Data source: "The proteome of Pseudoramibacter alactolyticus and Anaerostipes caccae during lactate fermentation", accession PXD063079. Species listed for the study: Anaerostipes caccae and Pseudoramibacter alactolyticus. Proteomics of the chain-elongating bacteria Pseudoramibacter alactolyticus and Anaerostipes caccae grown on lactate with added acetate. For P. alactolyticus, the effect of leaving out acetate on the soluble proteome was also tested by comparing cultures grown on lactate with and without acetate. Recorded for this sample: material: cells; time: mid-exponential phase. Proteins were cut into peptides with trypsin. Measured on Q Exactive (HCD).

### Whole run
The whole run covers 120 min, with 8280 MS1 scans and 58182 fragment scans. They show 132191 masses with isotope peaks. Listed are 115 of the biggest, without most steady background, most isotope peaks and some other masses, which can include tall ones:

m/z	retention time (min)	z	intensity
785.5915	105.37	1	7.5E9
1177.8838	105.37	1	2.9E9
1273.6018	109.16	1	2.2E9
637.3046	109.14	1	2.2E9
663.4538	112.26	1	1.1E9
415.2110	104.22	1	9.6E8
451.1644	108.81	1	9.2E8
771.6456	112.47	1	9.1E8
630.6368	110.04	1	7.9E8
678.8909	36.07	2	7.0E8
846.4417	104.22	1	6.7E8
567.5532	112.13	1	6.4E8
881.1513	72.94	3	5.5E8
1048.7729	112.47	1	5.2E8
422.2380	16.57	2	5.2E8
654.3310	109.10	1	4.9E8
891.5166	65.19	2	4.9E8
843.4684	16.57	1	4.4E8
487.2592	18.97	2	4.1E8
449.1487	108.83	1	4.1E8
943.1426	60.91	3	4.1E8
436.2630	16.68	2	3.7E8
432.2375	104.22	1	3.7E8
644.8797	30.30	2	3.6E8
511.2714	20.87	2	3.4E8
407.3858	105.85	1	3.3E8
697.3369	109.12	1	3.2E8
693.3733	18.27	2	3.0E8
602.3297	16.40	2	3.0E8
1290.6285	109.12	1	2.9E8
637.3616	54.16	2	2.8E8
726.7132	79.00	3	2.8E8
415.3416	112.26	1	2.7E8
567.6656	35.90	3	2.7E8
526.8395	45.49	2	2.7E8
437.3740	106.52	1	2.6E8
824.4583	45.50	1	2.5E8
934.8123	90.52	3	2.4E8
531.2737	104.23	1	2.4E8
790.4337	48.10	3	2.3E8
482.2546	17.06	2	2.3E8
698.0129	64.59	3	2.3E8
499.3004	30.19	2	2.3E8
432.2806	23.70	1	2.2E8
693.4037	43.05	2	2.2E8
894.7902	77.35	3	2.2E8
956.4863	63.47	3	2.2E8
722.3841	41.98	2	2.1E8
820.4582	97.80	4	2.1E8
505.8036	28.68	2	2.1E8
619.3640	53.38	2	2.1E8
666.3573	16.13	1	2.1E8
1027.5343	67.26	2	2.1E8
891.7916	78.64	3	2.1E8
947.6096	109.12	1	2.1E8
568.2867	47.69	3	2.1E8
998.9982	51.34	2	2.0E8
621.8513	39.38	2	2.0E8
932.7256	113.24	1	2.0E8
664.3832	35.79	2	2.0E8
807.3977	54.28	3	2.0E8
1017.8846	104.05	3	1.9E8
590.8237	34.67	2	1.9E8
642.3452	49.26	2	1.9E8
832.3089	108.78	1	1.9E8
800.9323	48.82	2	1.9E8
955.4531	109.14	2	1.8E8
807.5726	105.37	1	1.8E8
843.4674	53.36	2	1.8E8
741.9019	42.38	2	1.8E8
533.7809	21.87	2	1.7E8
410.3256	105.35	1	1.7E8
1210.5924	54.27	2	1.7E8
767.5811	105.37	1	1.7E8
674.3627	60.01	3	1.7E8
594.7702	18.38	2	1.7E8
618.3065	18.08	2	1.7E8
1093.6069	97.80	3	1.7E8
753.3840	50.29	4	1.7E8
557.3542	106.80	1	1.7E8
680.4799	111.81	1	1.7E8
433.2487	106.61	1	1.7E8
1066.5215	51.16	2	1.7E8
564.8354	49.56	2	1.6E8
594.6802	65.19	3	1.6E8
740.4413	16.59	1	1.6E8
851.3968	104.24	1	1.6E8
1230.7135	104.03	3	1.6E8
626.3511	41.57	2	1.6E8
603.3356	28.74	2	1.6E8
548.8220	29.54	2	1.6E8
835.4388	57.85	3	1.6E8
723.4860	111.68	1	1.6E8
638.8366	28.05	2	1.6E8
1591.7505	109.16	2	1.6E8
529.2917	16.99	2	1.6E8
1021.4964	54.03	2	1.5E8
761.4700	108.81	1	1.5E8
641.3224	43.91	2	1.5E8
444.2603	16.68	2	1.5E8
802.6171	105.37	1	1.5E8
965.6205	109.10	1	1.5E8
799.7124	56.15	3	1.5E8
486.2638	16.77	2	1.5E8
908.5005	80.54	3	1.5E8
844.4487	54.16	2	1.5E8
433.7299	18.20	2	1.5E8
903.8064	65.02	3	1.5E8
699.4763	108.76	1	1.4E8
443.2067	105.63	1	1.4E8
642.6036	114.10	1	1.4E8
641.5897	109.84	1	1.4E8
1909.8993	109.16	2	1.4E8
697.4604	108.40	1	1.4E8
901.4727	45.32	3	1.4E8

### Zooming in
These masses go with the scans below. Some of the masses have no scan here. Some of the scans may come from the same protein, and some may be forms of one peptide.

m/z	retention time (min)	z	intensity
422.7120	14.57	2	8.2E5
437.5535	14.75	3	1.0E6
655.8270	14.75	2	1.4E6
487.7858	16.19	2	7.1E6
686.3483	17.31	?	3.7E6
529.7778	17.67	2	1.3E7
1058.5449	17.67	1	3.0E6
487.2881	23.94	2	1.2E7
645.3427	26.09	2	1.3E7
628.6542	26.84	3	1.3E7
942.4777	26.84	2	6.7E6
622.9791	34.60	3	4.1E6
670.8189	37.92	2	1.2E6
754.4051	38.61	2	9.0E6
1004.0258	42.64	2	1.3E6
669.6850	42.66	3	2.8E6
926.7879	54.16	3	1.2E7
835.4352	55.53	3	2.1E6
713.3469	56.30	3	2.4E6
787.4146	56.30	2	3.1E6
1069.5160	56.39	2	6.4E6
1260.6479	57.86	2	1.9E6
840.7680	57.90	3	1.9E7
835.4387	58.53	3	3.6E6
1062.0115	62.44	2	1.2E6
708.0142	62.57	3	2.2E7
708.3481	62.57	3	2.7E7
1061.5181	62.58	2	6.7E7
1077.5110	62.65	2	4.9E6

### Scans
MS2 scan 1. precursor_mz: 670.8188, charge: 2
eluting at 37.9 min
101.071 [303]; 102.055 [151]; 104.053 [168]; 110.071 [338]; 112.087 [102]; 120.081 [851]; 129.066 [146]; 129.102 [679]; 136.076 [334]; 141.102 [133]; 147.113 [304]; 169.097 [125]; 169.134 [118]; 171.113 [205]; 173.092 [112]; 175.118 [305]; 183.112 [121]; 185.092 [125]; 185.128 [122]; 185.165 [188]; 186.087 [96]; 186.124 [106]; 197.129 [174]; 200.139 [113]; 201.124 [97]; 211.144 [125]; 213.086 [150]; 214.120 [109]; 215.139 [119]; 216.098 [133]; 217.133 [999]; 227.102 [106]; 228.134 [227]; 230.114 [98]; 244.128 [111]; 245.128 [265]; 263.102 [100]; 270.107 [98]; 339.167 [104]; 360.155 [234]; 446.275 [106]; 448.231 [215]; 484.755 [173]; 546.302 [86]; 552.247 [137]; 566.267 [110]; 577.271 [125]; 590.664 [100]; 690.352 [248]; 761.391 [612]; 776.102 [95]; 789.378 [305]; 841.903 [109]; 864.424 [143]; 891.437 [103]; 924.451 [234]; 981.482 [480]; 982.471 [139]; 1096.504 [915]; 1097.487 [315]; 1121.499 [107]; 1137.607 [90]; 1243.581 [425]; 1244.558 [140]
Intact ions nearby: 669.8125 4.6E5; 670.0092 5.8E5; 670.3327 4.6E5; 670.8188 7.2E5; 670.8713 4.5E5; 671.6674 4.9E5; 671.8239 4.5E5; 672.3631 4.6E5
Peptide matches: {"PFDGYALEMAAR": "near certain, 99%"}
From: Electron transfer flavoprotein small subunit (etfB, E6MI06)
Interpreted peaks: 175.118 -> y1 +R; 448.231 -> y4 +MAA; 577.271 -> y5 +E; 690.352 -> y6 +L; 761.391 -> y7 +A; 924.451 -> y8 +Y; 981.482 -> y9 +G; 1096.504 -> y10 +D; 1243.581 -> y11 +F; 245.128 -> b2 +PF; 360.155 -> b3 +D; 217.133 -> a2; 185.128 -> int(AL); 263.102 -> int(FD); 102.055 -> E immonium; 104.053 -> M immonium; 112.087 -> R-NH3 immonium; 120.081 -> F immonium; 136.076 -> Y immonium

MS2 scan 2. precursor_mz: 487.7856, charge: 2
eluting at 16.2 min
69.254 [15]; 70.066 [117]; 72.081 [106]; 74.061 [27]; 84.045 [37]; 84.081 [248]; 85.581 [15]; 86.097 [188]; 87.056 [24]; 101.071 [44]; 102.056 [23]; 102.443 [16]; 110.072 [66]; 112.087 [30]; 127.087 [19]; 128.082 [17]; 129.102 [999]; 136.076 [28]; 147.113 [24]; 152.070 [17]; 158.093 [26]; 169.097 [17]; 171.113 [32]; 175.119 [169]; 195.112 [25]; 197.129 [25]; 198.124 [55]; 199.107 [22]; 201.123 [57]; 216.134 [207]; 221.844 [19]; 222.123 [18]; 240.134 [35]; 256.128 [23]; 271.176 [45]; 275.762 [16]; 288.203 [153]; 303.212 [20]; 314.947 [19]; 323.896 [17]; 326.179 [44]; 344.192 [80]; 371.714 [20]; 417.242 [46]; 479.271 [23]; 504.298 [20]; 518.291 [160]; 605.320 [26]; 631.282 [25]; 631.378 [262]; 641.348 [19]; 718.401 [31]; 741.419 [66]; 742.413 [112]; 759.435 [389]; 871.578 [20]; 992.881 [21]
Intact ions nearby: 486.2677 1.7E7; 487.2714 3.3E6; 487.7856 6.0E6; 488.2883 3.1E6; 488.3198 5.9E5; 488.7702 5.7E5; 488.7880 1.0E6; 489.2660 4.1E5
Peptide matches: {"SKQLTELR": "near certain, 99%"}
From: Large ribosomal subunit protein uL29 (rpmC, E6MHL8)
Interpreted peaks: 175.119 -> y1 +R; 288.203 -> y2 +L; 417.242 -> y3 +E; 518.291 -> y4 +T; 631.378 -> y5 +L; 759.435 -> y6 +Q; 216.134 -> b2 +SK; 344.192 -> b3 +Q; 158.093 -> y1-NH3; 271.176 -> y2-NH3; 741.419 -> y6-H2O; 742.413 -> y6-NH3; 198.124 -> b2-H2O; 199.107 -> b2-NH3; 326.179 -> b3-H2O; 479.271 -> parent-NH3^2; 74.061 -> T immonium; 84.045 -> E-H2O immonium; 84.081 -> K-NH3 immonium; 86.097 -> L/I immonium; 101.071 -> Q immonium; 102.056 -> E immonium; 112.087 -> R-NH3 immonium

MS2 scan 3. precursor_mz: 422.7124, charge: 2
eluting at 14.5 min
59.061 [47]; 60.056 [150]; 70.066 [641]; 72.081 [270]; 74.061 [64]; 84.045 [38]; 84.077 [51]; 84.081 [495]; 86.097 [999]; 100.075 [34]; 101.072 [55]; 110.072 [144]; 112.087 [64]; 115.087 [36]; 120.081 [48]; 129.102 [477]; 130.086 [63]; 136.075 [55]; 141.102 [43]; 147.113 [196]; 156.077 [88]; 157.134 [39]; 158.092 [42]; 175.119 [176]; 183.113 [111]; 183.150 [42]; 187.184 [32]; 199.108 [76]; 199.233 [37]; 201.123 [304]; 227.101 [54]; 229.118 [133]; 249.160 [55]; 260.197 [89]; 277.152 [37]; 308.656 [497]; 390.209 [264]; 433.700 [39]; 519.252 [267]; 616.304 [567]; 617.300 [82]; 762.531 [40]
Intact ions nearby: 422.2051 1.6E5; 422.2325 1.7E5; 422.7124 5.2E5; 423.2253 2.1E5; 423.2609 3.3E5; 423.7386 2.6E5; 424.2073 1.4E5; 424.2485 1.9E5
Peptide matches: {"IDPETNR": "toss-up, 60%", "something else": "toss-up, 40%"}
From: Electron transfer flavoprotein small subunit (etfB, E6MI06), if the peptide is right
Interpreted peaks: 175.119 -> y1 +R; 390.209 -> y3 +TN; 519.252 -> y4 +E; 616.304 -> y5 +P; 308.656 -> y5^2; 229.118 -> b2 +ID; 158.092 -> y1-NH3; 201.123 -> a2; 199.108 -> int(PE-CO); 227.101 -> int(PE); 70.066 -> P immonium; 74.061 -> T immonium; 84.045 -> E-H2O immonium; 86.097 -> L/I immonium; 112.087 -> R-NH3 immonium

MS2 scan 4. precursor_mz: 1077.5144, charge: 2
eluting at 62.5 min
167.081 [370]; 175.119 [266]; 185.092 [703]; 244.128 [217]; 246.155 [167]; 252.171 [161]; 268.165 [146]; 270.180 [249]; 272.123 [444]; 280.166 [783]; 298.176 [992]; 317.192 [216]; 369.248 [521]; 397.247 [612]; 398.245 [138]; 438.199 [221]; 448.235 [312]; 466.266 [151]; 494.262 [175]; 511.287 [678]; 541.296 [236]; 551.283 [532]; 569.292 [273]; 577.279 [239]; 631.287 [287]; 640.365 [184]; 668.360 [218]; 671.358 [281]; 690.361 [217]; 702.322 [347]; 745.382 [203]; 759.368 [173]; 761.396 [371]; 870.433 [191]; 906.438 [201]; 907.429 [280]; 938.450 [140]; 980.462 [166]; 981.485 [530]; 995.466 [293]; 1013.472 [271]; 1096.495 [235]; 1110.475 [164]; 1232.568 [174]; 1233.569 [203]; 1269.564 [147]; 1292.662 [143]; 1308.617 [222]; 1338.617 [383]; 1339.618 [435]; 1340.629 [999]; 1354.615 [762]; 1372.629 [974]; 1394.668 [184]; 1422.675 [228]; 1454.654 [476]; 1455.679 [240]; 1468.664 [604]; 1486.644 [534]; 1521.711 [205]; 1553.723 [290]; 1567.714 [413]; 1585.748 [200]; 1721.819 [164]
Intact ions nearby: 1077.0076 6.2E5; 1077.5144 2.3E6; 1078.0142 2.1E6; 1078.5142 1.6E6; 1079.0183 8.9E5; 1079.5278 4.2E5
Peptide matches: no confident match

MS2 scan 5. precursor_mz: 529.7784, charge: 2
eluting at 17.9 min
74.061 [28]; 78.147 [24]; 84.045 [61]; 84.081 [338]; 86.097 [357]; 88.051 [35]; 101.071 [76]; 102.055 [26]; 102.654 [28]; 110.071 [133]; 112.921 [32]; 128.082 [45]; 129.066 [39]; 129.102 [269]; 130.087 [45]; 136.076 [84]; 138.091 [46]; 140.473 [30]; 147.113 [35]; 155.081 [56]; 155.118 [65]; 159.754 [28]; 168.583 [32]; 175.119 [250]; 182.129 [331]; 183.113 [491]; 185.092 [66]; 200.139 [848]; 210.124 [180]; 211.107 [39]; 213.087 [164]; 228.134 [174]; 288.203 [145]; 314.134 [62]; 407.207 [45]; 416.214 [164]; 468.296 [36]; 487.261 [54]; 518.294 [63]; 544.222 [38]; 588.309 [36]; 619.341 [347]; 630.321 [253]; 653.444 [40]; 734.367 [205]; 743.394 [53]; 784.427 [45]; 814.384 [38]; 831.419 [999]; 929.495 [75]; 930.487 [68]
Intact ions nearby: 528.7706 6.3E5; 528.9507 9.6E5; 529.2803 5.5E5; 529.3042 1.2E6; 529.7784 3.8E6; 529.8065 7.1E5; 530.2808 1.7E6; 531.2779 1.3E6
Peptide matches: {"QVPDTTEIR": "near certain, 99%"}
From: Electron transfer flavoprotein small subunit (etfB, E6MI06)
Interpreted peaks: 175.119 -> y1 +R; 288.203 -> y2 +I; 518.294 -> y4 +TE; 619.341 -> y5 +T; 734.367 -> y6 +D; 831.419 -> y7 +P; 416.214 -> y7^2; 930.487 -> y8 +V; 228.134 -> b2 +QV; 407.207 -> y7-H2O^2; 210.124 -> b2-H2O; 211.107 -> b2-NH3; 101.071 -> a1; 200.139 -> a2; 185.092 -> int(PD-CO); 213.087 -> int(PD); 314.134 -> int(PDT); 544.222 -> int(PDTTE); 74.061 -> T immonium; 84.045 -> E-H2O immonium; 86.097 -> L/I immonium; 102.055 -> E immonium

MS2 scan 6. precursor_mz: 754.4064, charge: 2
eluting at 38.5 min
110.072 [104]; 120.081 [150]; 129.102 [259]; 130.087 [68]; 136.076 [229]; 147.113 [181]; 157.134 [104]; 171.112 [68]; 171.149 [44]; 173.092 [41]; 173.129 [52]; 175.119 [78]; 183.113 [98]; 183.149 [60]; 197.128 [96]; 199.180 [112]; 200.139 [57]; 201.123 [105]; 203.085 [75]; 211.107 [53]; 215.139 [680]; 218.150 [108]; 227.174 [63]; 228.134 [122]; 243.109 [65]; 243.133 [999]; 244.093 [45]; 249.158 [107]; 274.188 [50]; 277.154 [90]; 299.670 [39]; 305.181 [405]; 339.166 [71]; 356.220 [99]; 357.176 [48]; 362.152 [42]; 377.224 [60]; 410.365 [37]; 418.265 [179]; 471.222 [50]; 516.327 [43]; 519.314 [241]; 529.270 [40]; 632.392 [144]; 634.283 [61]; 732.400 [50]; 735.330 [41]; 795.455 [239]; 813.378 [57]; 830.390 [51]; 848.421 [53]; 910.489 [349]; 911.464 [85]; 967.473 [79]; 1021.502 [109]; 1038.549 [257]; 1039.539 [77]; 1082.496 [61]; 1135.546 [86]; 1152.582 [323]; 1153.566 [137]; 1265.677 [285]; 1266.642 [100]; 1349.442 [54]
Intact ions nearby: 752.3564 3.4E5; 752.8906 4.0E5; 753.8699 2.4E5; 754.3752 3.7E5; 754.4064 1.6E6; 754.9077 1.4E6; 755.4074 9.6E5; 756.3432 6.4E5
Peptide matches: {"IELNQDYLTISAK": "near certain, 99%"}
From: Hsp20/alpha crystallin family protein (HMP0721_1947, E6MIW2)
Interpreted peaks: 147.113 -> y1 +K; 218.150 -> y2 +A; 305.181 -> y3 +S; 418.265 -> y4 +I; 519.314 -> y5 +T; 632.392 -> y6 +L; 795.455 -> y7 +Y; 910.489 -> y8 +D; 1038.549 -> y9 +Q; 1152.582 -> y10 +N; 1265.677 -> y11 +L; 243.133 -> b2 +IE; 356.220 -> b3 +L; 129.102 -> y1-H2O; 130.087 -> y1-NH3; 200.139 -> y2-H2O; 201.123 -> y2-NH3; 1135.546 -> y10-NH3; 215.139 -> a2; 228.134 -> int(LN); 243.109 -> int(NQ); 244.093 -> int(QD); 249.158 -> int(YL-CO); 277.154 -> int(YL); 339.166 -> int(ELN-H2O); 357.176 -> int(ELN); 471.222 -> int(LNQD); 136.076 -> Y immonium

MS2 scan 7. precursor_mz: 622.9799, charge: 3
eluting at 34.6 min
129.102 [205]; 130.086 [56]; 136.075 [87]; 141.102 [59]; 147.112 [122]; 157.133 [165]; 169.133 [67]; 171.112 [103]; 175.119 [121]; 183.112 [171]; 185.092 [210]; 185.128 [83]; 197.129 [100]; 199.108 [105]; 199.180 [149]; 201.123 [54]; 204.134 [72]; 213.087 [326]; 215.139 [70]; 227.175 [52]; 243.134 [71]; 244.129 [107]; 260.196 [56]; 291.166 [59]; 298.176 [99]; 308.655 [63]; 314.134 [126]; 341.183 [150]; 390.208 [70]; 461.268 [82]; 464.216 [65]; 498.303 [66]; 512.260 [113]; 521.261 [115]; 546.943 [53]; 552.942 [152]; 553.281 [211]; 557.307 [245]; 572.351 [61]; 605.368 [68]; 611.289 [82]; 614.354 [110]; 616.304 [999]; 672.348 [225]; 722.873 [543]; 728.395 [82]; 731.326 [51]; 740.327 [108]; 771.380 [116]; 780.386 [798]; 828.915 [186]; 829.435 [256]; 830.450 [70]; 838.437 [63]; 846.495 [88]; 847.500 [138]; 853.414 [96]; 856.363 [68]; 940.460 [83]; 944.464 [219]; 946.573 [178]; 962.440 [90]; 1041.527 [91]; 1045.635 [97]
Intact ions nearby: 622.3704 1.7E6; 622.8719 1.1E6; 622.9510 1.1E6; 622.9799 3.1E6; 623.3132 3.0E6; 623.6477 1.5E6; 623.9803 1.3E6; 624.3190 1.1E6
Peptide matches: {"[Gln->pyro-Glu]-QVPDTTEIRIDPETNR": "near certain, 99%"}
From: Electron transfer flavoprotein small subunit (etfB, E6MI06)
Interpreted peaks: 175.119 -> y1 +R; 390.208 -> y3 +TN; 616.304 -> y5 +PE; 308.655 -> y5^2; 731.326 -> y6 +D; 557.307 -> y9^2 +IRI; 672.348 -> y11^2 +TE; 722.873 -> y12^2 +T; 780.386 -> y13^2 +D; 828.915 -> y14^2 +P; 552.942 -> y14^3; 512.260 -> b9^2; 771.380 -> y13-H2O^2; 183.112 -> a2; 169.133 -> int(VP-CO); 185.092 -> int(PD-CO); 197.129 -> int(VP); 213.087 -> int(PD); 215.139 -> int(EI-CO); 243.134 -> int(EI); 314.134 -> int(PDT); 498.303 -> int(IRID); 553.281 -> y14^3 M+1

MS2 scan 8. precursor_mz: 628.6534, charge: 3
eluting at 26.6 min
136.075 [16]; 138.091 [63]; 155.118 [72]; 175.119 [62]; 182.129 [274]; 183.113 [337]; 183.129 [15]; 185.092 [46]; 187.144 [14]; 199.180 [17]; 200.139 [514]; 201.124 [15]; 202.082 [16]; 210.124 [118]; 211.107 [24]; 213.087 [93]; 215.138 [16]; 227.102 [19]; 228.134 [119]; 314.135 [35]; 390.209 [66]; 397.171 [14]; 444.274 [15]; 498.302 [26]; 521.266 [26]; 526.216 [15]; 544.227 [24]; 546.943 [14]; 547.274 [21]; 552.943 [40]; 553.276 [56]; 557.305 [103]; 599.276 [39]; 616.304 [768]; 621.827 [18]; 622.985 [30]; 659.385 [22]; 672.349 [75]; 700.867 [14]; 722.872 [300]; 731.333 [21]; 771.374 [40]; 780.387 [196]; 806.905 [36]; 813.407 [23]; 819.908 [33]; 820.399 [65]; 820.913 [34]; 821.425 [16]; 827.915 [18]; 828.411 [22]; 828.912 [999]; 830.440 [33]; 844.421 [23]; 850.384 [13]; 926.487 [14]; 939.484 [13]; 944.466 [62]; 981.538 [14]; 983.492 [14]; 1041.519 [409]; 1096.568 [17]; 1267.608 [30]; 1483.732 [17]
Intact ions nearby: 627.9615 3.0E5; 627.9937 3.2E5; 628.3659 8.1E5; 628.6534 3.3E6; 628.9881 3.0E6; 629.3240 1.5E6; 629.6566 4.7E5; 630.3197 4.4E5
Compared with scan 7, the neutral mass is about 17.02 Da heavier. Recurring here: scan 7's y5, y6, y9^2, y11^2, y12^2, y13^2, y14^2 and y14^3.
Peptide matches: {"QVPDTTEIRIDPETNR": "near certain, 99%"}
From: Electron transfer flavoprotein small subunit (etfB, E6MI06)
Interpreted peaks: 175.119 -> y1 +R; 390.209 -> y3 +TN; 616.304 -> y5 +PE; 731.333 -> y6 +D; 844.421 -> y7 +I; 557.305 -> y9^2 +IR; 621.827 -> y10^2 +E; 672.349 -> y11^2 +T; 722.872 -> y12^2 +T; 780.387 -> y13^2 +D; 828.912 -> y14^2 +P; 552.943 -> y14^3; 228.134 -> b2 +QV; 599.276 -> y5-NH3; 983.492 -> y8-NH3; 1096.568 -> y9-NH3; 771.374 -> y13-H2O^2; 819.908 -> y14-H2O^2; 820.399 -> y14-NH3^2; 210.124 -> b2-H2O; 211.107 -> b2-NH3; 200.139 -> a2; 185.092 -> int(PD-CO); 213.087 -> int(PD); 227.102 -> int(PE); 314.135 -> int(PDT); 498.302 -> int(IRID); 544.227 -> int(PDTTE); 553.276 -> y14^3 M+1

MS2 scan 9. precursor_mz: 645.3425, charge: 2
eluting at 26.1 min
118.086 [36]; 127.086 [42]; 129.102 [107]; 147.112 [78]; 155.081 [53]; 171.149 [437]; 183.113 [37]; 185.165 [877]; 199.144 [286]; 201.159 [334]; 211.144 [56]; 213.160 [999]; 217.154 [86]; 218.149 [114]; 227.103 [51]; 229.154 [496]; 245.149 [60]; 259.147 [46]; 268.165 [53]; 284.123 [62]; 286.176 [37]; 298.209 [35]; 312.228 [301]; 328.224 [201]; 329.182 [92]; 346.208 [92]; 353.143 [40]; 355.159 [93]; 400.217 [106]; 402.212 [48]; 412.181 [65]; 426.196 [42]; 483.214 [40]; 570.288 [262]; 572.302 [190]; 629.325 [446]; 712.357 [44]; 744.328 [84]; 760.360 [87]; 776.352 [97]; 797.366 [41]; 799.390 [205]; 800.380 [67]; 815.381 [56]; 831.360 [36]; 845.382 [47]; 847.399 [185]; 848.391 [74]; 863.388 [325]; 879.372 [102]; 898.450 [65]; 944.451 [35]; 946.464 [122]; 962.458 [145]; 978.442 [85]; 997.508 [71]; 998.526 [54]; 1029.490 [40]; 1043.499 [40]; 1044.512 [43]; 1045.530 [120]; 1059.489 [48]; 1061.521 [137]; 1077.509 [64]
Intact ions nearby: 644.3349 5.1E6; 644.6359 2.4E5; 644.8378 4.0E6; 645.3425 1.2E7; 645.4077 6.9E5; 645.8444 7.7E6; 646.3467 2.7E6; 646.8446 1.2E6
Peptide matches: unassigned

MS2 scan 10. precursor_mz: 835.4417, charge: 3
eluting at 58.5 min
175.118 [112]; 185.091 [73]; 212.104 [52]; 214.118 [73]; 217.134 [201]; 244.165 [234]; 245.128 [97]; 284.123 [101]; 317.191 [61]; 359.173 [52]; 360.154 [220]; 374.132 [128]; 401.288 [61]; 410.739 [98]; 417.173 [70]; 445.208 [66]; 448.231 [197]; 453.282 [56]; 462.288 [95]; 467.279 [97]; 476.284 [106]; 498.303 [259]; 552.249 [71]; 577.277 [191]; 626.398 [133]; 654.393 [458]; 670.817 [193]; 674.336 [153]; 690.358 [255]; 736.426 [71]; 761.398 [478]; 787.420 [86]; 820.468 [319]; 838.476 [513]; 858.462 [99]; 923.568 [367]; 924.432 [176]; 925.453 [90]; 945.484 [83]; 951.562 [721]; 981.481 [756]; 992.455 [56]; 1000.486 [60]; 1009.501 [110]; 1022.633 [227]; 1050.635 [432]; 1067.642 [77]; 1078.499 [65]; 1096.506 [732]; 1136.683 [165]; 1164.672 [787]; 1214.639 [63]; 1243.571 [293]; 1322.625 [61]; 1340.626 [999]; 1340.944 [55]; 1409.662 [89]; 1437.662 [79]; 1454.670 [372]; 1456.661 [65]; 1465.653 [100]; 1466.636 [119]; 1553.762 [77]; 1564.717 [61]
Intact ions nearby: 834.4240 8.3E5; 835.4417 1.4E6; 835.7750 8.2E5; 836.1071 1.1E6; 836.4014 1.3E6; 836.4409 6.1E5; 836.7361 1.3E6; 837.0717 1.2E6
Against scan 1, the neutral mass is about 1163.68 Da heavier. Shared peaks include that scan's y1, y4, y5, y6, y7, y9, y10 and y11.
Peptide matches: {"LIRDGVPSIVNPFDGYALEMAAR": "near certain, 99%"}
From: Electron transfer flavoprotein small subunit (etfB, E6MI06)
Interpreted peaks: 175.118 -> y1 +R; 317.191 -> y3 +AA; 448.231 -> y4 +M; 577.277 -> y5 +E; 690.358 -> y6 +L; 761.398 -> y7 +A; 981.481 -> y9 +GY; 1096.506 -> y10 +D; 1243.571 -> y11 +F; 1340.626 -> y12 +P; 670.817 -> y12^2; 1454.670 -> y13 +N; 498.303 -> b4; 654.393 -> b6 +GV; 838.476 -> b8 +PS; 951.562 -> b9 +I; 476.284 -> b9^2; 1050.635 -> b10 +V; 1164.672 -> b11 +N; 1078.499 -> y10-H2O; 1322.625 -> y12-H2O; 820.468 -> b8-H2O; 410.739 -> b8-H2O^2; 467.279 -> b9-H2O^2; 626.398 -> a6; 923.568 -> a9; 1022.633 -> a10; 1136.683 -> a11; 185.091 -> int(PS); 212.104 -> int(NP); 214.118 -> int(VN); 217.134 -> int(PF-CO); 245.128 -> int(PF); 359.173 -> int(NPF); 360.154 -> int(PFD); 417.173 -> int(PFDG); 445.208 -> int(ALEM)

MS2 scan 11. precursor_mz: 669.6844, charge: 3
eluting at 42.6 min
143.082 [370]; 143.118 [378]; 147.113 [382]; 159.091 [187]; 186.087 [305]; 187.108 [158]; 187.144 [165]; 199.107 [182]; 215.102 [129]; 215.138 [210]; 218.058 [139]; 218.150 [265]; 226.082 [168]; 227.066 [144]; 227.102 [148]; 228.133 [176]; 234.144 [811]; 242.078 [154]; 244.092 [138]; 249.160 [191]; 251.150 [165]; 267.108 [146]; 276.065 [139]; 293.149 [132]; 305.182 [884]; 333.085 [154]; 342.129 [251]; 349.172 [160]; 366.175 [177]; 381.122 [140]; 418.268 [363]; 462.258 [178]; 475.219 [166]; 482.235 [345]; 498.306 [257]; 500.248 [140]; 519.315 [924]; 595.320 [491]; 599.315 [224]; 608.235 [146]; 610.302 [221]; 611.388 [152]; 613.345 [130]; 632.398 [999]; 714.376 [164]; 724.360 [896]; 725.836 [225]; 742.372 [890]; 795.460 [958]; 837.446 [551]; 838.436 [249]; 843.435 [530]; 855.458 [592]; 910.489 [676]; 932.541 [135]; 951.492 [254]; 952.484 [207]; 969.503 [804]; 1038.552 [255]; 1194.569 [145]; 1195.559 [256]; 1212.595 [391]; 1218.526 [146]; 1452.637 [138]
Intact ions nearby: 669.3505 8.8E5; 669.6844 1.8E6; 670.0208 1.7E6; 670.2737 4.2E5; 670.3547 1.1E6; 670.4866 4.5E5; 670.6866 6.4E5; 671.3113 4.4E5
Compared with scan 6, the neutral mass is about 499.23 Da heavier. Shared peaks include that scan's y2, y3, y4, y5, y6, y7, y8 and y9. Shifted by that mass: that scan's b2 to 742.372 (b6 here), b3 to 855.458 (b7 here).
Peptide matches: {"EDVRIELNQDYLTISAK": "near certain, 99%"}
From: Hsp20/alpha crystallin family protein (HMP0721_1947, E6MIW2)
Interpreted peaks: 147.113 -> y1 +K; 218.150 -> y2 +A; 305.182 -> y3 +S; 418.268 -> y4 +I; 519.315 -> y5 +T; 632.398 -> y6 +L; 795.460 -> y7 +Y; 910.489 -> y8 +D; 1038.552 -> y9 +Q; 500.248 -> b4; 742.372 -> b6 +IE; 855.458 -> b7 +L; 969.503 -> b8 +N; 1212.595 -> b10 +QD; 227.066 -> b2-H2O; 482.235 -> b4-H2O; 595.320 -> b5-H2O; 724.360 -> b6-H2O; 837.446 -> b7-H2O; 838.436 -> b7-NH3; 951.492 -> b8-H2O; 952.484 -> b8-NH3; 1194.569 -> b10-H2O; 1195.559 -> b10-NH3; 714.376 -> a6; 187.108 -> int(DV-CO); 187.144 -> int(LT-CO); 215.102 -> int(DV); 215.138 -> int(LT); 228.133 -> int(LN); 244.092 -> int(QD); 498.306 -> int(VRIE)

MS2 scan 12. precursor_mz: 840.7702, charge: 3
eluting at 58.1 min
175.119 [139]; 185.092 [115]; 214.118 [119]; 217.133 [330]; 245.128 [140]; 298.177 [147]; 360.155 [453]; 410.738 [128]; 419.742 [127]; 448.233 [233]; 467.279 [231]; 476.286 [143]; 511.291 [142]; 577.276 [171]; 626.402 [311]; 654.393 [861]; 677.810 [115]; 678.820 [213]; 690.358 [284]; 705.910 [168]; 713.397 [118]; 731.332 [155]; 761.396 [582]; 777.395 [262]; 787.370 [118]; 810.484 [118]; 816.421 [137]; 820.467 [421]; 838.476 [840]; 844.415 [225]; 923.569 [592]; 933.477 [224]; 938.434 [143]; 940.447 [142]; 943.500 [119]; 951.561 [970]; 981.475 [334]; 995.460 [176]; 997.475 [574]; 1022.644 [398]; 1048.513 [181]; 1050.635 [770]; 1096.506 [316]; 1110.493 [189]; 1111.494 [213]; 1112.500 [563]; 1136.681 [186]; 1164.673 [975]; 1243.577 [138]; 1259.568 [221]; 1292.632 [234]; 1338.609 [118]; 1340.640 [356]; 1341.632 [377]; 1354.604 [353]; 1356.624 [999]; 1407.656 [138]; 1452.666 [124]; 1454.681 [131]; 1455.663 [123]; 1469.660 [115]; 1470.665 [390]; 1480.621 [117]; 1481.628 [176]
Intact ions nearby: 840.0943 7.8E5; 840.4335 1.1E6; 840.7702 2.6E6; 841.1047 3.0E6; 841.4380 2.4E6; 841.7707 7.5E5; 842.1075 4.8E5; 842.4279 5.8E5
Compared with scan 10, the neutral mass is about 15.99 Da heavier. Shared peaks include that scan's b6, b8, b9, b9^2, b10, b11 and y1. Moved by the same mass: that scan's y7 to 777.395, y9 to 997.475, y10 to 1112.500, y11 to 1259.568, y12 to 1356.624.
Peptide matches: {"LIRDGVPSIVNPFDGYALEM[Oxidation]AAR": "likely, 80%", "LIRDGVPSIVNP[Oxidation]FDGYALEMAAR": "long shot, 15%"}
From: Electron transfer flavoprotein small subunit (etfB, E6MI06)
Interpreted peaks, taking the likeliest candidate: 175.119 -> y1 +R; 777.395 -> y7; 940.447 -> y8 +Y; 997.475 -> y9 +G; 1112.500 -> y10 +D; 1259.568 -> y11 +F; 1356.624 -> y12 +P; 678.820 -> y12^2; 1470.665 -> y13 +N; 654.393 -> b6; 838.476 -> b8 +PS; 419.742 -> b8^2; 951.561 -> b9 +I; 476.286 -> b9^2; 1050.635 -> b10 +V; 1164.673 -> b11 +N; 713.397 -> y7-CH4SO; 933.477 -> y9-CH4SO; 1292.632 -> y12-CH4SO; 1338.609 -> y12-H2O; 1452.666 -> y13-H2O; 820.467 -> b8-H2O; 410.738 -> b8-H2O^2; 467.279 -> b9-H2O^2; 810.484 -> a8; 923.569 -> a9; 1136.681 -> a11; 185.092 -> int(PS); 214.118 -> int(VN); 217.133 -> int(PF-CO); 245.128 -> int(PF); 298.177 -> int(PSI); 360.155 -> int(PFD)

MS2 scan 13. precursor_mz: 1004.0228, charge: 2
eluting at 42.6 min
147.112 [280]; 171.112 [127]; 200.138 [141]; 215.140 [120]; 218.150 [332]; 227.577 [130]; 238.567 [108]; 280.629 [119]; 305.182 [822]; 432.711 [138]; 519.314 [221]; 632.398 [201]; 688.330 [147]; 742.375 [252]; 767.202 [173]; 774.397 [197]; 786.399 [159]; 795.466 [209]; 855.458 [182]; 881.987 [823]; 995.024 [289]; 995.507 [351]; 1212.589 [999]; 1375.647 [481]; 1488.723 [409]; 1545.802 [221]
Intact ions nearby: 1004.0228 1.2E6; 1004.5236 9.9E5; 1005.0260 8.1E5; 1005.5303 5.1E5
The same neutral mass as scan 11, in a different charge state and at about the same time. Shared peaks include scan 11's b7, b10, y1, y2, y3, y5, y6 and y7.
Peptide matches: {"EDVRIELNQDYLTISAK": "near certain, 99%"}
From: Hsp20/alpha crystallin family protein (HMP0721_1947, E6MIW2)
Interpreted peaks: 147.112 -> y1 +K; 218.150 -> y2 +A; 305.182 -> y3 +S; 519.314 -> y5 +TI; 632.398 -> y6 +L; 795.466 -> y7 +Y; 881.987 -> y15^2; 742.375 -> b6; 855.458 -> b7 +L; 1212.589 -> b10 +NQD; 1375.647 -> b11 +Y; 688.330 -> b11^2; 1488.723 -> b12 +L; 200.138 -> y2-H2O; 995.024 -> parent-H2O^2; 995.507 -> parent-NH3^2; 215.140 -> int(LT)

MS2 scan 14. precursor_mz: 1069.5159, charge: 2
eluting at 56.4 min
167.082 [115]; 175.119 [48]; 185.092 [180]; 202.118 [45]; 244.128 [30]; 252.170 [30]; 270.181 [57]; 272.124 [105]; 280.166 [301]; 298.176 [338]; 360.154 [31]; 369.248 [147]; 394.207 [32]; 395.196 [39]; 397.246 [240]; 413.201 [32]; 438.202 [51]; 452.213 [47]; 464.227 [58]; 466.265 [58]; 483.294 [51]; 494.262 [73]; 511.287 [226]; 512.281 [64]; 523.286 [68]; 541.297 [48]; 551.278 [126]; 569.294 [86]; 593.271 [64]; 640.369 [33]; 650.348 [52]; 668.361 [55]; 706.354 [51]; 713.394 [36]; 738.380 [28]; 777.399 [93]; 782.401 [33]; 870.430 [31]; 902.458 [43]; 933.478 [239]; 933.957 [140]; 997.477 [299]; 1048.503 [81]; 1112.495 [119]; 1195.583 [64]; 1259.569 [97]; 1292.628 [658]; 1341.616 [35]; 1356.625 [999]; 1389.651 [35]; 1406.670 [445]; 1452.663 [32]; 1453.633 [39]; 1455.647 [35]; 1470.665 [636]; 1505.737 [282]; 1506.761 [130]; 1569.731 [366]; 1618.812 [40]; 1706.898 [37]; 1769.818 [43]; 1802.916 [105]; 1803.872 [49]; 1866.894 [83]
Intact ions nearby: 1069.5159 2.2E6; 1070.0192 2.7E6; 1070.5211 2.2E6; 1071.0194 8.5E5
Peptide matches: {"DGVPSIVNPFDGYALEM[Oxidation]AAR": "near certain, 99%"}
From: Electron transfer flavoprotein small subunit (etfB, E6MI06)
Interpreted peaks: 175.119 -> y1 +R; 464.227 -> y4 +M[Oxidation]AA; 593.271 -> y5 +E; 706.354 -> y6 +L; 777.399 -> y7 +A; 997.477 -> y9 +GY; 1112.495 -> y10 +D; 1259.569 -> y11 +F; 1356.625 -> y12 +P; 1470.665 -> y13 +N; 1569.731 -> y14 +V; 1866.894 -> y17 +PSI; 933.957 -> y17^2; 272.124 -> b3 +DGV; 569.294 -> b6 +PSI; 668.361 -> b7 +V; 782.401 -> b8 +N; 713.394 -> y7-CH4SO; 933.478 -> y9-CH4SO; 1048.503 -> y10-CH4SO; 1292.628 -> y12-CH4SO; 1406.670 -> y13-CH4SO; 1452.663 -> y13-H2O; 1453.633 -> y13-NH3; 1505.737 -> y14-CH4SO; 1618.812 -> y15-CH4SO; 438.202 -> b5-H2O; 551.278 -> b6-H2O; 650.348 -> b7-H2O; 244.128 -> a3; 541.297 -> a6; 640.369 -> a7; 167.082 -> int(PS-H2O); 185.092 -> int(PS); 280.166 -> int(PSI-H2O); 298.176 -> int(PSI); 360.154 -> int(PFD); 397.246 -> int(VPSI); 511.287 -> int(PSIVN)

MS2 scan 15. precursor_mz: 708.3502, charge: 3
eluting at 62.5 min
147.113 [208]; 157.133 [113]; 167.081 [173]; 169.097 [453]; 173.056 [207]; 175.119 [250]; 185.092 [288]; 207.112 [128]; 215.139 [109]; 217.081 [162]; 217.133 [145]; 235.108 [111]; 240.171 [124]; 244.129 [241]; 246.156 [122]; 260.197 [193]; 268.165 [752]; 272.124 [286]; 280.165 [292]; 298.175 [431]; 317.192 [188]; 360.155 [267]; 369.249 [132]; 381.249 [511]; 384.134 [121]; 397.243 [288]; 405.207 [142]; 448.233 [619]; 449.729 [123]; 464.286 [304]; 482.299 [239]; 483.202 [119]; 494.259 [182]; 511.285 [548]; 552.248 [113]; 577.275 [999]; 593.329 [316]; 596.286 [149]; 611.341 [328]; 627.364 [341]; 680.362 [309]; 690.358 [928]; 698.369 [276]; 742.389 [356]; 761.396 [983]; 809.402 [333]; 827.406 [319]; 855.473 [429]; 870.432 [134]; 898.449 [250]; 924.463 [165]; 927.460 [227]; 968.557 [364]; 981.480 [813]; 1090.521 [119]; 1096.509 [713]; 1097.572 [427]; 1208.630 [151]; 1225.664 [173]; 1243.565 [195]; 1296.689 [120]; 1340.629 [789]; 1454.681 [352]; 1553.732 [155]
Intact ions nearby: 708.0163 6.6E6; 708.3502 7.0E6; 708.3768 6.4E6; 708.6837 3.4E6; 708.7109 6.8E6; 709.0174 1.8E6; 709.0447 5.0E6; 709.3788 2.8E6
Peptide matches: {"DGVPSIVNPFDGYALEMAAR isolated at M+1": "near certain, 98%"}
From: Electron transfer flavoprotein small subunit (etfB, E6MI06)
Interpreted peaks: 175.119 -> y1 +R; 246.156 -> y2 +A; 317.192 -> y3 +A; 448.233 -> y4 +M; 577.275 -> y5 +E; 690.358 -> y6 +L; 761.396 -> y7 +A; 924.463 -> y8 +Y; 981.480 -> y9 +G; 1096.509 -> y10 +D; 1243.565 -> y11 +F; 1340.629 -> y12 +P; 1454.681 -> y13 +N; 1553.732 -> y14 +V; 173.056 -> b2 +DG; 272.124 -> b3 +V; 244.129 -> a3; 167.081 -> int(PS-H2O); 185.092 -> int(PS); 207.112 -> int(YA-CO); 235.108 -> int(YA); 280.165 -> int(PSI-H2O); 298.175 -> int(PSI); 360.155 -> int(PFD); 397.243 -> int(VPSI); 511.285 -> int(PSIVN)

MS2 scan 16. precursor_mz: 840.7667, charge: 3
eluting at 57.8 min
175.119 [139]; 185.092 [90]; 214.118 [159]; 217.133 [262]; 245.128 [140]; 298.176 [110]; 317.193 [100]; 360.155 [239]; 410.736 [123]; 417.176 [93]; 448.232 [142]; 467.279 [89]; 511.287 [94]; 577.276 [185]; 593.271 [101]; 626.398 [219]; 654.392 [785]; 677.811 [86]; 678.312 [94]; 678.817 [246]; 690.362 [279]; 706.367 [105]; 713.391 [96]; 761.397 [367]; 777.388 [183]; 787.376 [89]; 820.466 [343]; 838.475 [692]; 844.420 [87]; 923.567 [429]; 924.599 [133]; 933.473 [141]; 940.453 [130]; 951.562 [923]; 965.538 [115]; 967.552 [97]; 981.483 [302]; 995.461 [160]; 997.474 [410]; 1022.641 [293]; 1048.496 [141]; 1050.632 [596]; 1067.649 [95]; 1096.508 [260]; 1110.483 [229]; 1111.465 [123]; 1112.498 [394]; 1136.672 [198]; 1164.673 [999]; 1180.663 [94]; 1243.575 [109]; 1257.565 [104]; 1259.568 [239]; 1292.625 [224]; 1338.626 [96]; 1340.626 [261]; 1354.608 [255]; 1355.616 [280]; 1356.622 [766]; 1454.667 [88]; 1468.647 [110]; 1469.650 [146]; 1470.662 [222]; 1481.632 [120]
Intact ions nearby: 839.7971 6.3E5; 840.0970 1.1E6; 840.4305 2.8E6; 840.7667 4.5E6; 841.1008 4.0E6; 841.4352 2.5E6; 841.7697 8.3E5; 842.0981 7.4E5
Against scan 10, the neutral mass is about 15.98 Da heavier. Recurring here: scan 10's b6, b8, b9, b10, b11, y1 and y3. Moved by the same mass: scan 10's y7 to 777.388, y9 to 997.474, y10 to 1112.498, y11 to 1259.568, y12 to 1356.622.
Peptide matches: {"LIRDGVPSIVNPFDGYALEM[Oxidation]AAR": "near certain, 99%"}
From: Electron transfer flavoprotein small subunit (etfB, E6MI06)
Interpreted peaks: 175.119 -> y1 +R; 317.193 -> y3 +AA; 593.271 -> y5 +EM[Oxidation]; 777.388 -> y7 +AL; 940.453 -> y8 +Y; 997.474 -> y9 +G; 1112.498 -> y10 +D; 1259.568 -> y11 +F; 1356.622 -> y12 +P; 678.817 -> y12^2; 1470.662 -> y13 +N; 654.392 -> b6; 838.475 -> b8 +PS; 951.562 -> b9 +I; 1050.632 -> b10 +V; 1164.673 -> b11 +N; 713.391 -> y7-CH4SO; 933.473 -> y9-CH4SO; 1292.625 -> y12-CH4SO; 1338.626 -> y12-H2O; 820.466 -> b8-H2O; 410.736 -> b8-H2O^2; 467.279 -> b9-H2O^2; 626.398 -> a6; 923.567 -> a9; 1022.641 -> a10; 1136.672 -> a11; 185.092 -> int(PS); 214.118 -> int(VN); 217.133 -> int(PF-CO); 245.128 -> int(PF); 298.176 -> int(PSI); 360.155 -> int(PFD); 417.176 -> int(PFDG); 511.287 -> int(PSIVN)

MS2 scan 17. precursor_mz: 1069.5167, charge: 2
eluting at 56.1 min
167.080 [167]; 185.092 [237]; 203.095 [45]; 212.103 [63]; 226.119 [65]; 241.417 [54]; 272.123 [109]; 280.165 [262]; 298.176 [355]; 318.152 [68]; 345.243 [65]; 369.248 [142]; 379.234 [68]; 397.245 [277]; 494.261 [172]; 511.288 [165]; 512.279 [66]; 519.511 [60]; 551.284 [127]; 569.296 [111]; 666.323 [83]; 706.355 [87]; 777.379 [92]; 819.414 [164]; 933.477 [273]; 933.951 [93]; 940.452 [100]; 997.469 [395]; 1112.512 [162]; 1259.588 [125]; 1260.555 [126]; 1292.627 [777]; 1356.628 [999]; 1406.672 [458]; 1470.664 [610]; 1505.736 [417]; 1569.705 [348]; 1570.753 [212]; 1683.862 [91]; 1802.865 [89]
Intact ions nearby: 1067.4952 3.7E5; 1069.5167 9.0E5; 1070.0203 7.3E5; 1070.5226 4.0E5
Same precursor as scan 14 and at about the same time. Shared peaks include that scan's b6, y6, y9, y10, y11, y12, y13 and y17^2.
Peptide matches: {"DGVPSIVNPFDGYALEM[Oxidation]AAR": "near certain, 99%"}
From: Electron transfer flavoprotein small subunit (etfB, E6MI06)
Interpreted peaks: 706.355 -> y6; 777.379 -> y7 +A; 940.452 -> y8 +Y; 997.469 -> y9 +G; 1112.512 -> y10 +D; 1259.588 -> y11 +F; 1356.628 -> y12 +P; 1470.664 -> y13 +N; 933.951 -> y17^2; 272.123 -> b3 +DGV; 569.296 -> b6 +PSI; 933.477 -> y9-CH4SO; 1292.627 -> y12-CH4SO; 1406.672 -> y13-CH4SO; 1505.736 -> y14-CH4SO; 551.284 -> b6-H2O; 280.165 -> int(PSI-H2O); 298.176 -> int(PSI); 397.245 -> int(VPSI); 511.288 -> int(PSIVN)

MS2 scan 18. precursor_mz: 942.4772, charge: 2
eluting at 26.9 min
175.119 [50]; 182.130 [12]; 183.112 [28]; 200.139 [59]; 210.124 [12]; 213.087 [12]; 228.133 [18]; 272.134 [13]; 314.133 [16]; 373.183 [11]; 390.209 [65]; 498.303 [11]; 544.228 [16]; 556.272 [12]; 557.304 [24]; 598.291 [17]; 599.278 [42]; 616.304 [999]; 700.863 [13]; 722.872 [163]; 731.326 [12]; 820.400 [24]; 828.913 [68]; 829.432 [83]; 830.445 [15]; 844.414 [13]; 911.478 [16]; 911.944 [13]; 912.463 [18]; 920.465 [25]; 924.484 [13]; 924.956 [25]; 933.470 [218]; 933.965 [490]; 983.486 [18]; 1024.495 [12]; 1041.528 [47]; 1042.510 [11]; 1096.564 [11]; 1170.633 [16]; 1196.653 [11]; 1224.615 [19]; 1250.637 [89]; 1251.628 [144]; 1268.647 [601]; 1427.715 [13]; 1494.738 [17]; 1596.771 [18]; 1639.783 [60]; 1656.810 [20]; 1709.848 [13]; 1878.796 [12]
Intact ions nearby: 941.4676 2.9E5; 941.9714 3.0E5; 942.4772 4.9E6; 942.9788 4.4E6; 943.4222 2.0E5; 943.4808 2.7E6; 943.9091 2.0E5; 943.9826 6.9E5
Same neutral mass as scan 8, in a different charge state and at about the same time. Shared peaks include that scan's y1, y3, y5, y6, y7, y9^2, y12^2 and y14^2.
Peptide matches: {"QVPDTTEIRIDPETNR": "near certain, 99%"}
From: Electron transfer flavoprotein small subunit (etfB, E6MI06)
Interpreted peaks: 175.119 -> y1 +R; 390.209 -> y3 +TN; 616.304 -> y5 +PE; 731.326 -> y6 +D; 844.414 -> y7 +I; 557.304 -> y9^2 +IR; 722.872 -> y12^2 +TTE; 1656.810 -> y14 +PD; 828.913 -> y14^2; 228.133 -> b2 +QV; 1268.647 -> b11; 1494.738 -> b13 +PE; 272.134 -> y2-NH3; 373.183 -> y3-NH3; 598.291 -> y5-H2O; 599.278 -> y5-NH3; 983.486 -> y8-NH3; 1096.564 -> y9-NH3; 1427.715 -> y12-NH3; 1639.783 -> y14-NH3; 820.400 -> y14-NH3^2; 210.124 -> b2-H2O; 1250.637 -> b11-H2O; 1251.628 -> b11-NH3; 200.139 -> a2; 933.470 -> parent-H2O^2; 933.965 -> parent-NH3^2; 213.087 -> int(PD); 314.133 -> int(PDT); 498.303 -> int(IRID); 544.228 -> int(PDTTE)

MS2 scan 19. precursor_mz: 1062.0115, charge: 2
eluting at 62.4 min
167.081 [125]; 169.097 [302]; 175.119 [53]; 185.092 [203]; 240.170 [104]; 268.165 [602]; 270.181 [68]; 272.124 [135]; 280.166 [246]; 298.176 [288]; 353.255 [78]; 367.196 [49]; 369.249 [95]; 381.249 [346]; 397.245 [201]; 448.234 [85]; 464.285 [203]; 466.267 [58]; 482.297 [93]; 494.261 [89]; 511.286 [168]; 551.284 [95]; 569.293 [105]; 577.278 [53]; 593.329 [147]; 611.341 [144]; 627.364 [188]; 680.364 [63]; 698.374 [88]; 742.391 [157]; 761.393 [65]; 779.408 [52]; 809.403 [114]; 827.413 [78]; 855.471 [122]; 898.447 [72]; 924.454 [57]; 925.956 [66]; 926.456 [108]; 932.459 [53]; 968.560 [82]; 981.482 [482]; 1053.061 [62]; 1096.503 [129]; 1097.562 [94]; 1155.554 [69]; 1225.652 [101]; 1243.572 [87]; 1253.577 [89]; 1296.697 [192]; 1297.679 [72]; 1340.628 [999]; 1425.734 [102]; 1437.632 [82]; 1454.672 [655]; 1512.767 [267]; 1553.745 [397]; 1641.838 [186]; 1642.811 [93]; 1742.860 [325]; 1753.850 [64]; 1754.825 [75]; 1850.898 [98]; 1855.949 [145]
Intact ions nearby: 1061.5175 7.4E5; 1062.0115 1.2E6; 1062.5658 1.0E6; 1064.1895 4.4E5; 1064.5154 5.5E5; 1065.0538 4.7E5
Peptide matches: {"DGVPSIVNPFDGYALEMAAR isolated at M+1": "very likely, 90%"}
From: Electron transfer flavoprotein small subunit (etfB, E6MI06)
Interpreted peaks: 175.119 -> y1 +R; 448.234 -> y4 +MAA; 577.278 -> y5 +E; 761.393 -> y7 +AL; 924.454 -> y8 +Y; 981.482 -> y9 +G; 1096.503 -> y10 +D; 1243.572 -> y11 +F; 1340.628 -> y12 +P; 1454.672 -> y13 +N; 1553.745 -> y14 +V; 1753.850 -> y16 +SI; 1850.898 -> y17 +P; 925.956 -> y17^2; 272.124 -> b3 +DGV; 569.293 -> b6 +PSI; 1437.632 -> y13-NH3; 551.284 -> b6-H2O; 280.166 -> int(PSI-H2O); 298.176 -> int(PSI); 397.245 -> int(VPSI); 511.286 -> int(PSIVN); 926.456 -> y17^2 M+1

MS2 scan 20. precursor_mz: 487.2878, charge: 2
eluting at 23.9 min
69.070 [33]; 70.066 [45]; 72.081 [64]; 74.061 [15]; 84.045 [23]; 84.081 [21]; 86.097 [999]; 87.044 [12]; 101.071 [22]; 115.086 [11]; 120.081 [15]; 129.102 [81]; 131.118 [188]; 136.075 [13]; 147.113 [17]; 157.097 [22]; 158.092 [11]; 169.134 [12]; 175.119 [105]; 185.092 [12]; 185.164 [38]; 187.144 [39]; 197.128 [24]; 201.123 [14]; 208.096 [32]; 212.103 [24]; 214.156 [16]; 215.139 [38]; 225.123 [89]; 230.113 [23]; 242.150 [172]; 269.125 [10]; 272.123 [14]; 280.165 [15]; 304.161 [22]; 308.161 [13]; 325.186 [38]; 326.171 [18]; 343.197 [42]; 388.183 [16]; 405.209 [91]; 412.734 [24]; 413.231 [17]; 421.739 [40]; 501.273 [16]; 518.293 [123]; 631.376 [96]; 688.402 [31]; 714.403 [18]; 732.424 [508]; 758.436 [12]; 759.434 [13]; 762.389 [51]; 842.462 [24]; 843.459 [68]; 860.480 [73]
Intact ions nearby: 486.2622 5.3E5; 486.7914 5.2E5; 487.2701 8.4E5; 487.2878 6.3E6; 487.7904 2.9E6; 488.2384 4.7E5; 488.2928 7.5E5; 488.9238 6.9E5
Peptide matches: {"IQTILTER": "near certain, 99%"}
From: Large ribosomal subunit protein uL29 (rpmC, E6MHL8)
Interpreted peaks: 175.119 -> y1 +R; 304.161 -> y2 +E; 405.209 -> y3 +T; 518.293 -> y4 +L; 631.376 -> y5 +I; 732.424 -> y6 +T; 860.480 -> y7 +Q; 242.150 -> b2 +IQ; 343.197 -> b3 +T; 158.092 -> y1-NH3; 388.183 -> y3-NH3; 843.459 -> y7-NH3; 421.739 -> y7-H2O^2; 225.123 -> b2-NH3; 325.186 -> b3-H2O; 326.171 -> b3-NH3; 214.156 -> a2; 187.144 -> int(TI-CO); 197.128 -> int(TI-H2O); 212.103 -> int(QT-H2O); 215.139 -> int(TI); 230.113 -> int(QT); 74.061 -> T immonium; 84.045 -> E-H2O immonium; 86.097 -> L/I immonium; 101.071 -> Q immonium

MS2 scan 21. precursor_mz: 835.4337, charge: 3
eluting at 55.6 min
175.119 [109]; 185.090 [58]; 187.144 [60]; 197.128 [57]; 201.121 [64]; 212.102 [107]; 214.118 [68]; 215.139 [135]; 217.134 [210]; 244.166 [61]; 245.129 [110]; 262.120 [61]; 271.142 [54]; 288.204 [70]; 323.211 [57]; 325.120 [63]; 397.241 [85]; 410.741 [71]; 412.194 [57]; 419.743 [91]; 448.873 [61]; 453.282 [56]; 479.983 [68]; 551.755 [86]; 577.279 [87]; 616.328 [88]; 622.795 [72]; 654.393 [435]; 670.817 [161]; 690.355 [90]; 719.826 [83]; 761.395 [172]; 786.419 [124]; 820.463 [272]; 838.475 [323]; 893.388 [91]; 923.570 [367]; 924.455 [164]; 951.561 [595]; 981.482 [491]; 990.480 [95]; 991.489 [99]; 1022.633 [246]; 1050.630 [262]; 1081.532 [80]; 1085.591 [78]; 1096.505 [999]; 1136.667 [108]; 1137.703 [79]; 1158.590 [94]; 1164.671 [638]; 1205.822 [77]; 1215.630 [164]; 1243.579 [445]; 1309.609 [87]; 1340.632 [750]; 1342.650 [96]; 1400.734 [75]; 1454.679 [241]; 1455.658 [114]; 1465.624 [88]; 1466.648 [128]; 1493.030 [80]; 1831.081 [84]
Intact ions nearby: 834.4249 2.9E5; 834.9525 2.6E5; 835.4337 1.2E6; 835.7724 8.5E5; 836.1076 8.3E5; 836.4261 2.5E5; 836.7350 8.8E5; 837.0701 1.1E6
The same precursor as scan 10, but 3 min earlier. Recurring here: scan 10's y6, y7, y9, y10, y11, y12, y12^2 and y13.
Peptide matches: {"LIRDGVPSIVNPFDGYALEMAAR": "very likely, 90%"}
From: Electron transfer flavoprotein small subunit (etfB, E6MI06)
Interpreted peaks: 175.119 -> y1 +R; 577.279 -> y5; 690.355 -> y6 +L; 761.395 -> y7 +A; 924.455 -> y8 +Y; 981.482 -> y9 +G; 1096.505 -> y10 +D; 1243.579 -> y11 +F; 1340.632 -> y12 +P; 670.817 -> y12^2; 1454.679 -> y13 +N; 654.393 -> b6; 838.475 -> b8 +PS; 419.743 -> b8^2; 951.561 -> b9 +I; 1050.630 -> b10 +V; 1164.671 -> b11 +N; 820.463 -> b8-H2O; 410.741 -> b8-H2O^2; 923.570 -> a9; 1022.633 -> a10; 185.090 -> int(PS); 197.128 -> int(VP); 201.121 -> int(SI); 212.102 -> int(NP); 214.118 -> int(VN); 217.134 -> int(PF-CO); 245.129 -> int(PF); 397.241 -> int(VPSI)

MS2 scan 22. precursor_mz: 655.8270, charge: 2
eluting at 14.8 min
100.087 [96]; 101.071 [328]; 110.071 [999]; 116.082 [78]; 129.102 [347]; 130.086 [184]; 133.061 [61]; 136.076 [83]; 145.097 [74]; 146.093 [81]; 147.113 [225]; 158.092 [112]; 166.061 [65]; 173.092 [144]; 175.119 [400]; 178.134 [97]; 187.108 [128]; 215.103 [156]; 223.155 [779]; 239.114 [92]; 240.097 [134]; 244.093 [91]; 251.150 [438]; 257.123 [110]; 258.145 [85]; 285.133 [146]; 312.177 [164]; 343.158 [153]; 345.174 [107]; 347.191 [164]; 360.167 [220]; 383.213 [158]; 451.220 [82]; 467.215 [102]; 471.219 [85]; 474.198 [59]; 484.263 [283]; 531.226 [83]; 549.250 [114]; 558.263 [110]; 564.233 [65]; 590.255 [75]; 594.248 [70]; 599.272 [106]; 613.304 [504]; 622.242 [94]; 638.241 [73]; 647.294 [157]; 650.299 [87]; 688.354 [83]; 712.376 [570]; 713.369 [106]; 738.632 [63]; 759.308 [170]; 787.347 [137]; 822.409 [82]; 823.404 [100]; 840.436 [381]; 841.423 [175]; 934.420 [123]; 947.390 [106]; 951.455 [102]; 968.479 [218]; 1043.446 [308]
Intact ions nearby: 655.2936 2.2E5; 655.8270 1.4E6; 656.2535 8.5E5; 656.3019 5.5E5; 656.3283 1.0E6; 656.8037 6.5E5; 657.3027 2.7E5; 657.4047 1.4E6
Peptide matches: {"VDQQQVETAHR": "near certain, 99%"}
From: Hsp20/alpha crystallin family protein (HMP0721_1947, E6MIW2)
Interpreted peaks: 175.119 -> y1 +R; 312.177 -> y2 +H; 383.213 -> y3 +A; 484.263 -> y4 +T; 613.304 -> y5 +E; 712.376 -> y6 +V; 840.436 -> y7 +Q; 968.479 -> y8 +Q; 215.103 -> b2 +VD; 343.158 -> b3 +Q; 471.219 -> b4 +Q; 599.272 -> b5 +Q; 158.092 -> y1-NH3; 822.409 -> y7-H2O; 823.404 -> y7-NH3; 951.455 -> y8-NH3; 187.108 -> a2; 145.097 -> int(TA-CO); 173.092 -> int(TA); 244.093 -> int(DQ); 257.123 -> int(QQ); 101.071 -> Q immonium; 110.071 -> H immonium

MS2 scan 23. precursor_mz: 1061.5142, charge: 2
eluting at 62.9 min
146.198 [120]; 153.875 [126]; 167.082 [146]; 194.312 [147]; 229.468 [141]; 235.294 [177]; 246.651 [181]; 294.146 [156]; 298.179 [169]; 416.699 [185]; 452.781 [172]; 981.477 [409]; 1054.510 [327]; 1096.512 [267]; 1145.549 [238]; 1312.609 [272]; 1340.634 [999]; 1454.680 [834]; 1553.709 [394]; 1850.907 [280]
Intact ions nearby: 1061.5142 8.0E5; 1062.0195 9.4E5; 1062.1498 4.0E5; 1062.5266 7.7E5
Against scan 14, this peptide measures about 16.00 Da lighter. Shifted by that mass: scan 14's y9 to 981.477, y10 to 1096.512, y12 to 1340.634, y13 to 1454.680, y17 to 1850.907.
Peptide matches: {"DGVPSIVNPFDGYALEMAAR": "very likely, 90%"}
From: Electron transfer flavoprotein small subunit (etfB, E6MI06)
Interpreted peaks: 981.477 -> y9; 1096.512 -> y10 +D; 1340.634 -> y12 +PF; 1454.680 -> y13 +N; 1850.907 -> y17; 298.179 -> int(PSI)

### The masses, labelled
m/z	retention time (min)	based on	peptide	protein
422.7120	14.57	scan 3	IDPETNR (uncertain)	etfB, if the peptide is right
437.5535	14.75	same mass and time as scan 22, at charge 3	VDQQQVETAHR	Hsp20/alpha crystallin family protein (E6MIW2)
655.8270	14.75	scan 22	VDQQQVETAHR	Hsp20/alpha crystallin family protein (E6MIW2)
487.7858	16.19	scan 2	SKQLTELR	rpmC
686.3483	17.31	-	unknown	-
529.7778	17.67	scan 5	QVPDTTEIR	etfB
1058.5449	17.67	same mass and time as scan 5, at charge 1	QVPDTTEIR	etfB
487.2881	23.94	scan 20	IQTILTER	rpmC
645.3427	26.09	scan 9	unknown	-
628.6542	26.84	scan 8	QVPDTTEIRIDPETNR	etfB
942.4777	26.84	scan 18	QVPDTTEIRIDPETNR	etfB
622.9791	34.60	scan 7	[Gln->pyro-Glu]-QVPDTTEIRIDPETNR	etfB
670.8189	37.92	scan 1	PFDGYALEMAAR	etfB
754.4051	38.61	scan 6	IELNQDYLTISAK	Hsp20/alpha crystallin family protein (E6MIW2)
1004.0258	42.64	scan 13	EDVRIELNQDYLTISAK	Hsp20/alpha crystallin family protein (E6MIW2)
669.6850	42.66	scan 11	EDVRIELNQDYLTISAK	Hsp20/alpha crystallin family protein (E6MIW2)
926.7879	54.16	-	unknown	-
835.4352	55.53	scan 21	LIRDGVPSIVNPFDGYALEMAAR	etfB
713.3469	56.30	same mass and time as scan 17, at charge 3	DGVPSIVNPFDGYALEM[Oxidation]AAR	etfB
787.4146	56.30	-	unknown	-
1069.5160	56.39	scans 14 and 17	DGVPSIVNPFDGYALEM[Oxidation]AAR	etfB
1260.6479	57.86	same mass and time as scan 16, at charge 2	LIRDGVPSIVNPFDGYALEM[Oxidation]AAR	etfB
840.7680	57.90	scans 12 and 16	LIRDGVPSIVNPFDGYALEM[Oxidation]AAR	etfB
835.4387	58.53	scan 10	LIRDGVPSIVNPFDGYALEMAAR	etfB
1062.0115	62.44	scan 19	DGVPSIVNPFDGYALEMAAR isolated at M+1	etfB
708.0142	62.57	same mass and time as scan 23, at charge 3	DGVPSIVNPFDGYALEMAAR	etfB
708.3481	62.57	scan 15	DGVPSIVNPFDGYALEMAAR isolated at M+1	etfB
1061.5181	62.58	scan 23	DGVPSIVNPFDGYALEMAAR	etfB
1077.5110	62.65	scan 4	unknown	-

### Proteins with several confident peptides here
- Scans 1, 5, 7, 8, 10, 12, 14, 15, 16, 17, 18, 19, 21 and 23: 5 peptides of Electron transfer flavoprotein small subunit (etfB, E6MI06). These scans cover residues 9-47 of its 266 residues. Scan 3 may belong here too.
- Scans 2 and 20: 2 peptides of Large ribosomal subunit protein uL29 (rpmC, E6MHL8). These scans cover residues 2-9 and 55-62 of its 69 residues.
- Scans 6, 11, 13 and 22: 3 peptides of Hsp20/alpha crystallin family protein (HMP0721_1947, E6MIW2). These scans cover residues 57-73 and 128-138 of its 143 residues.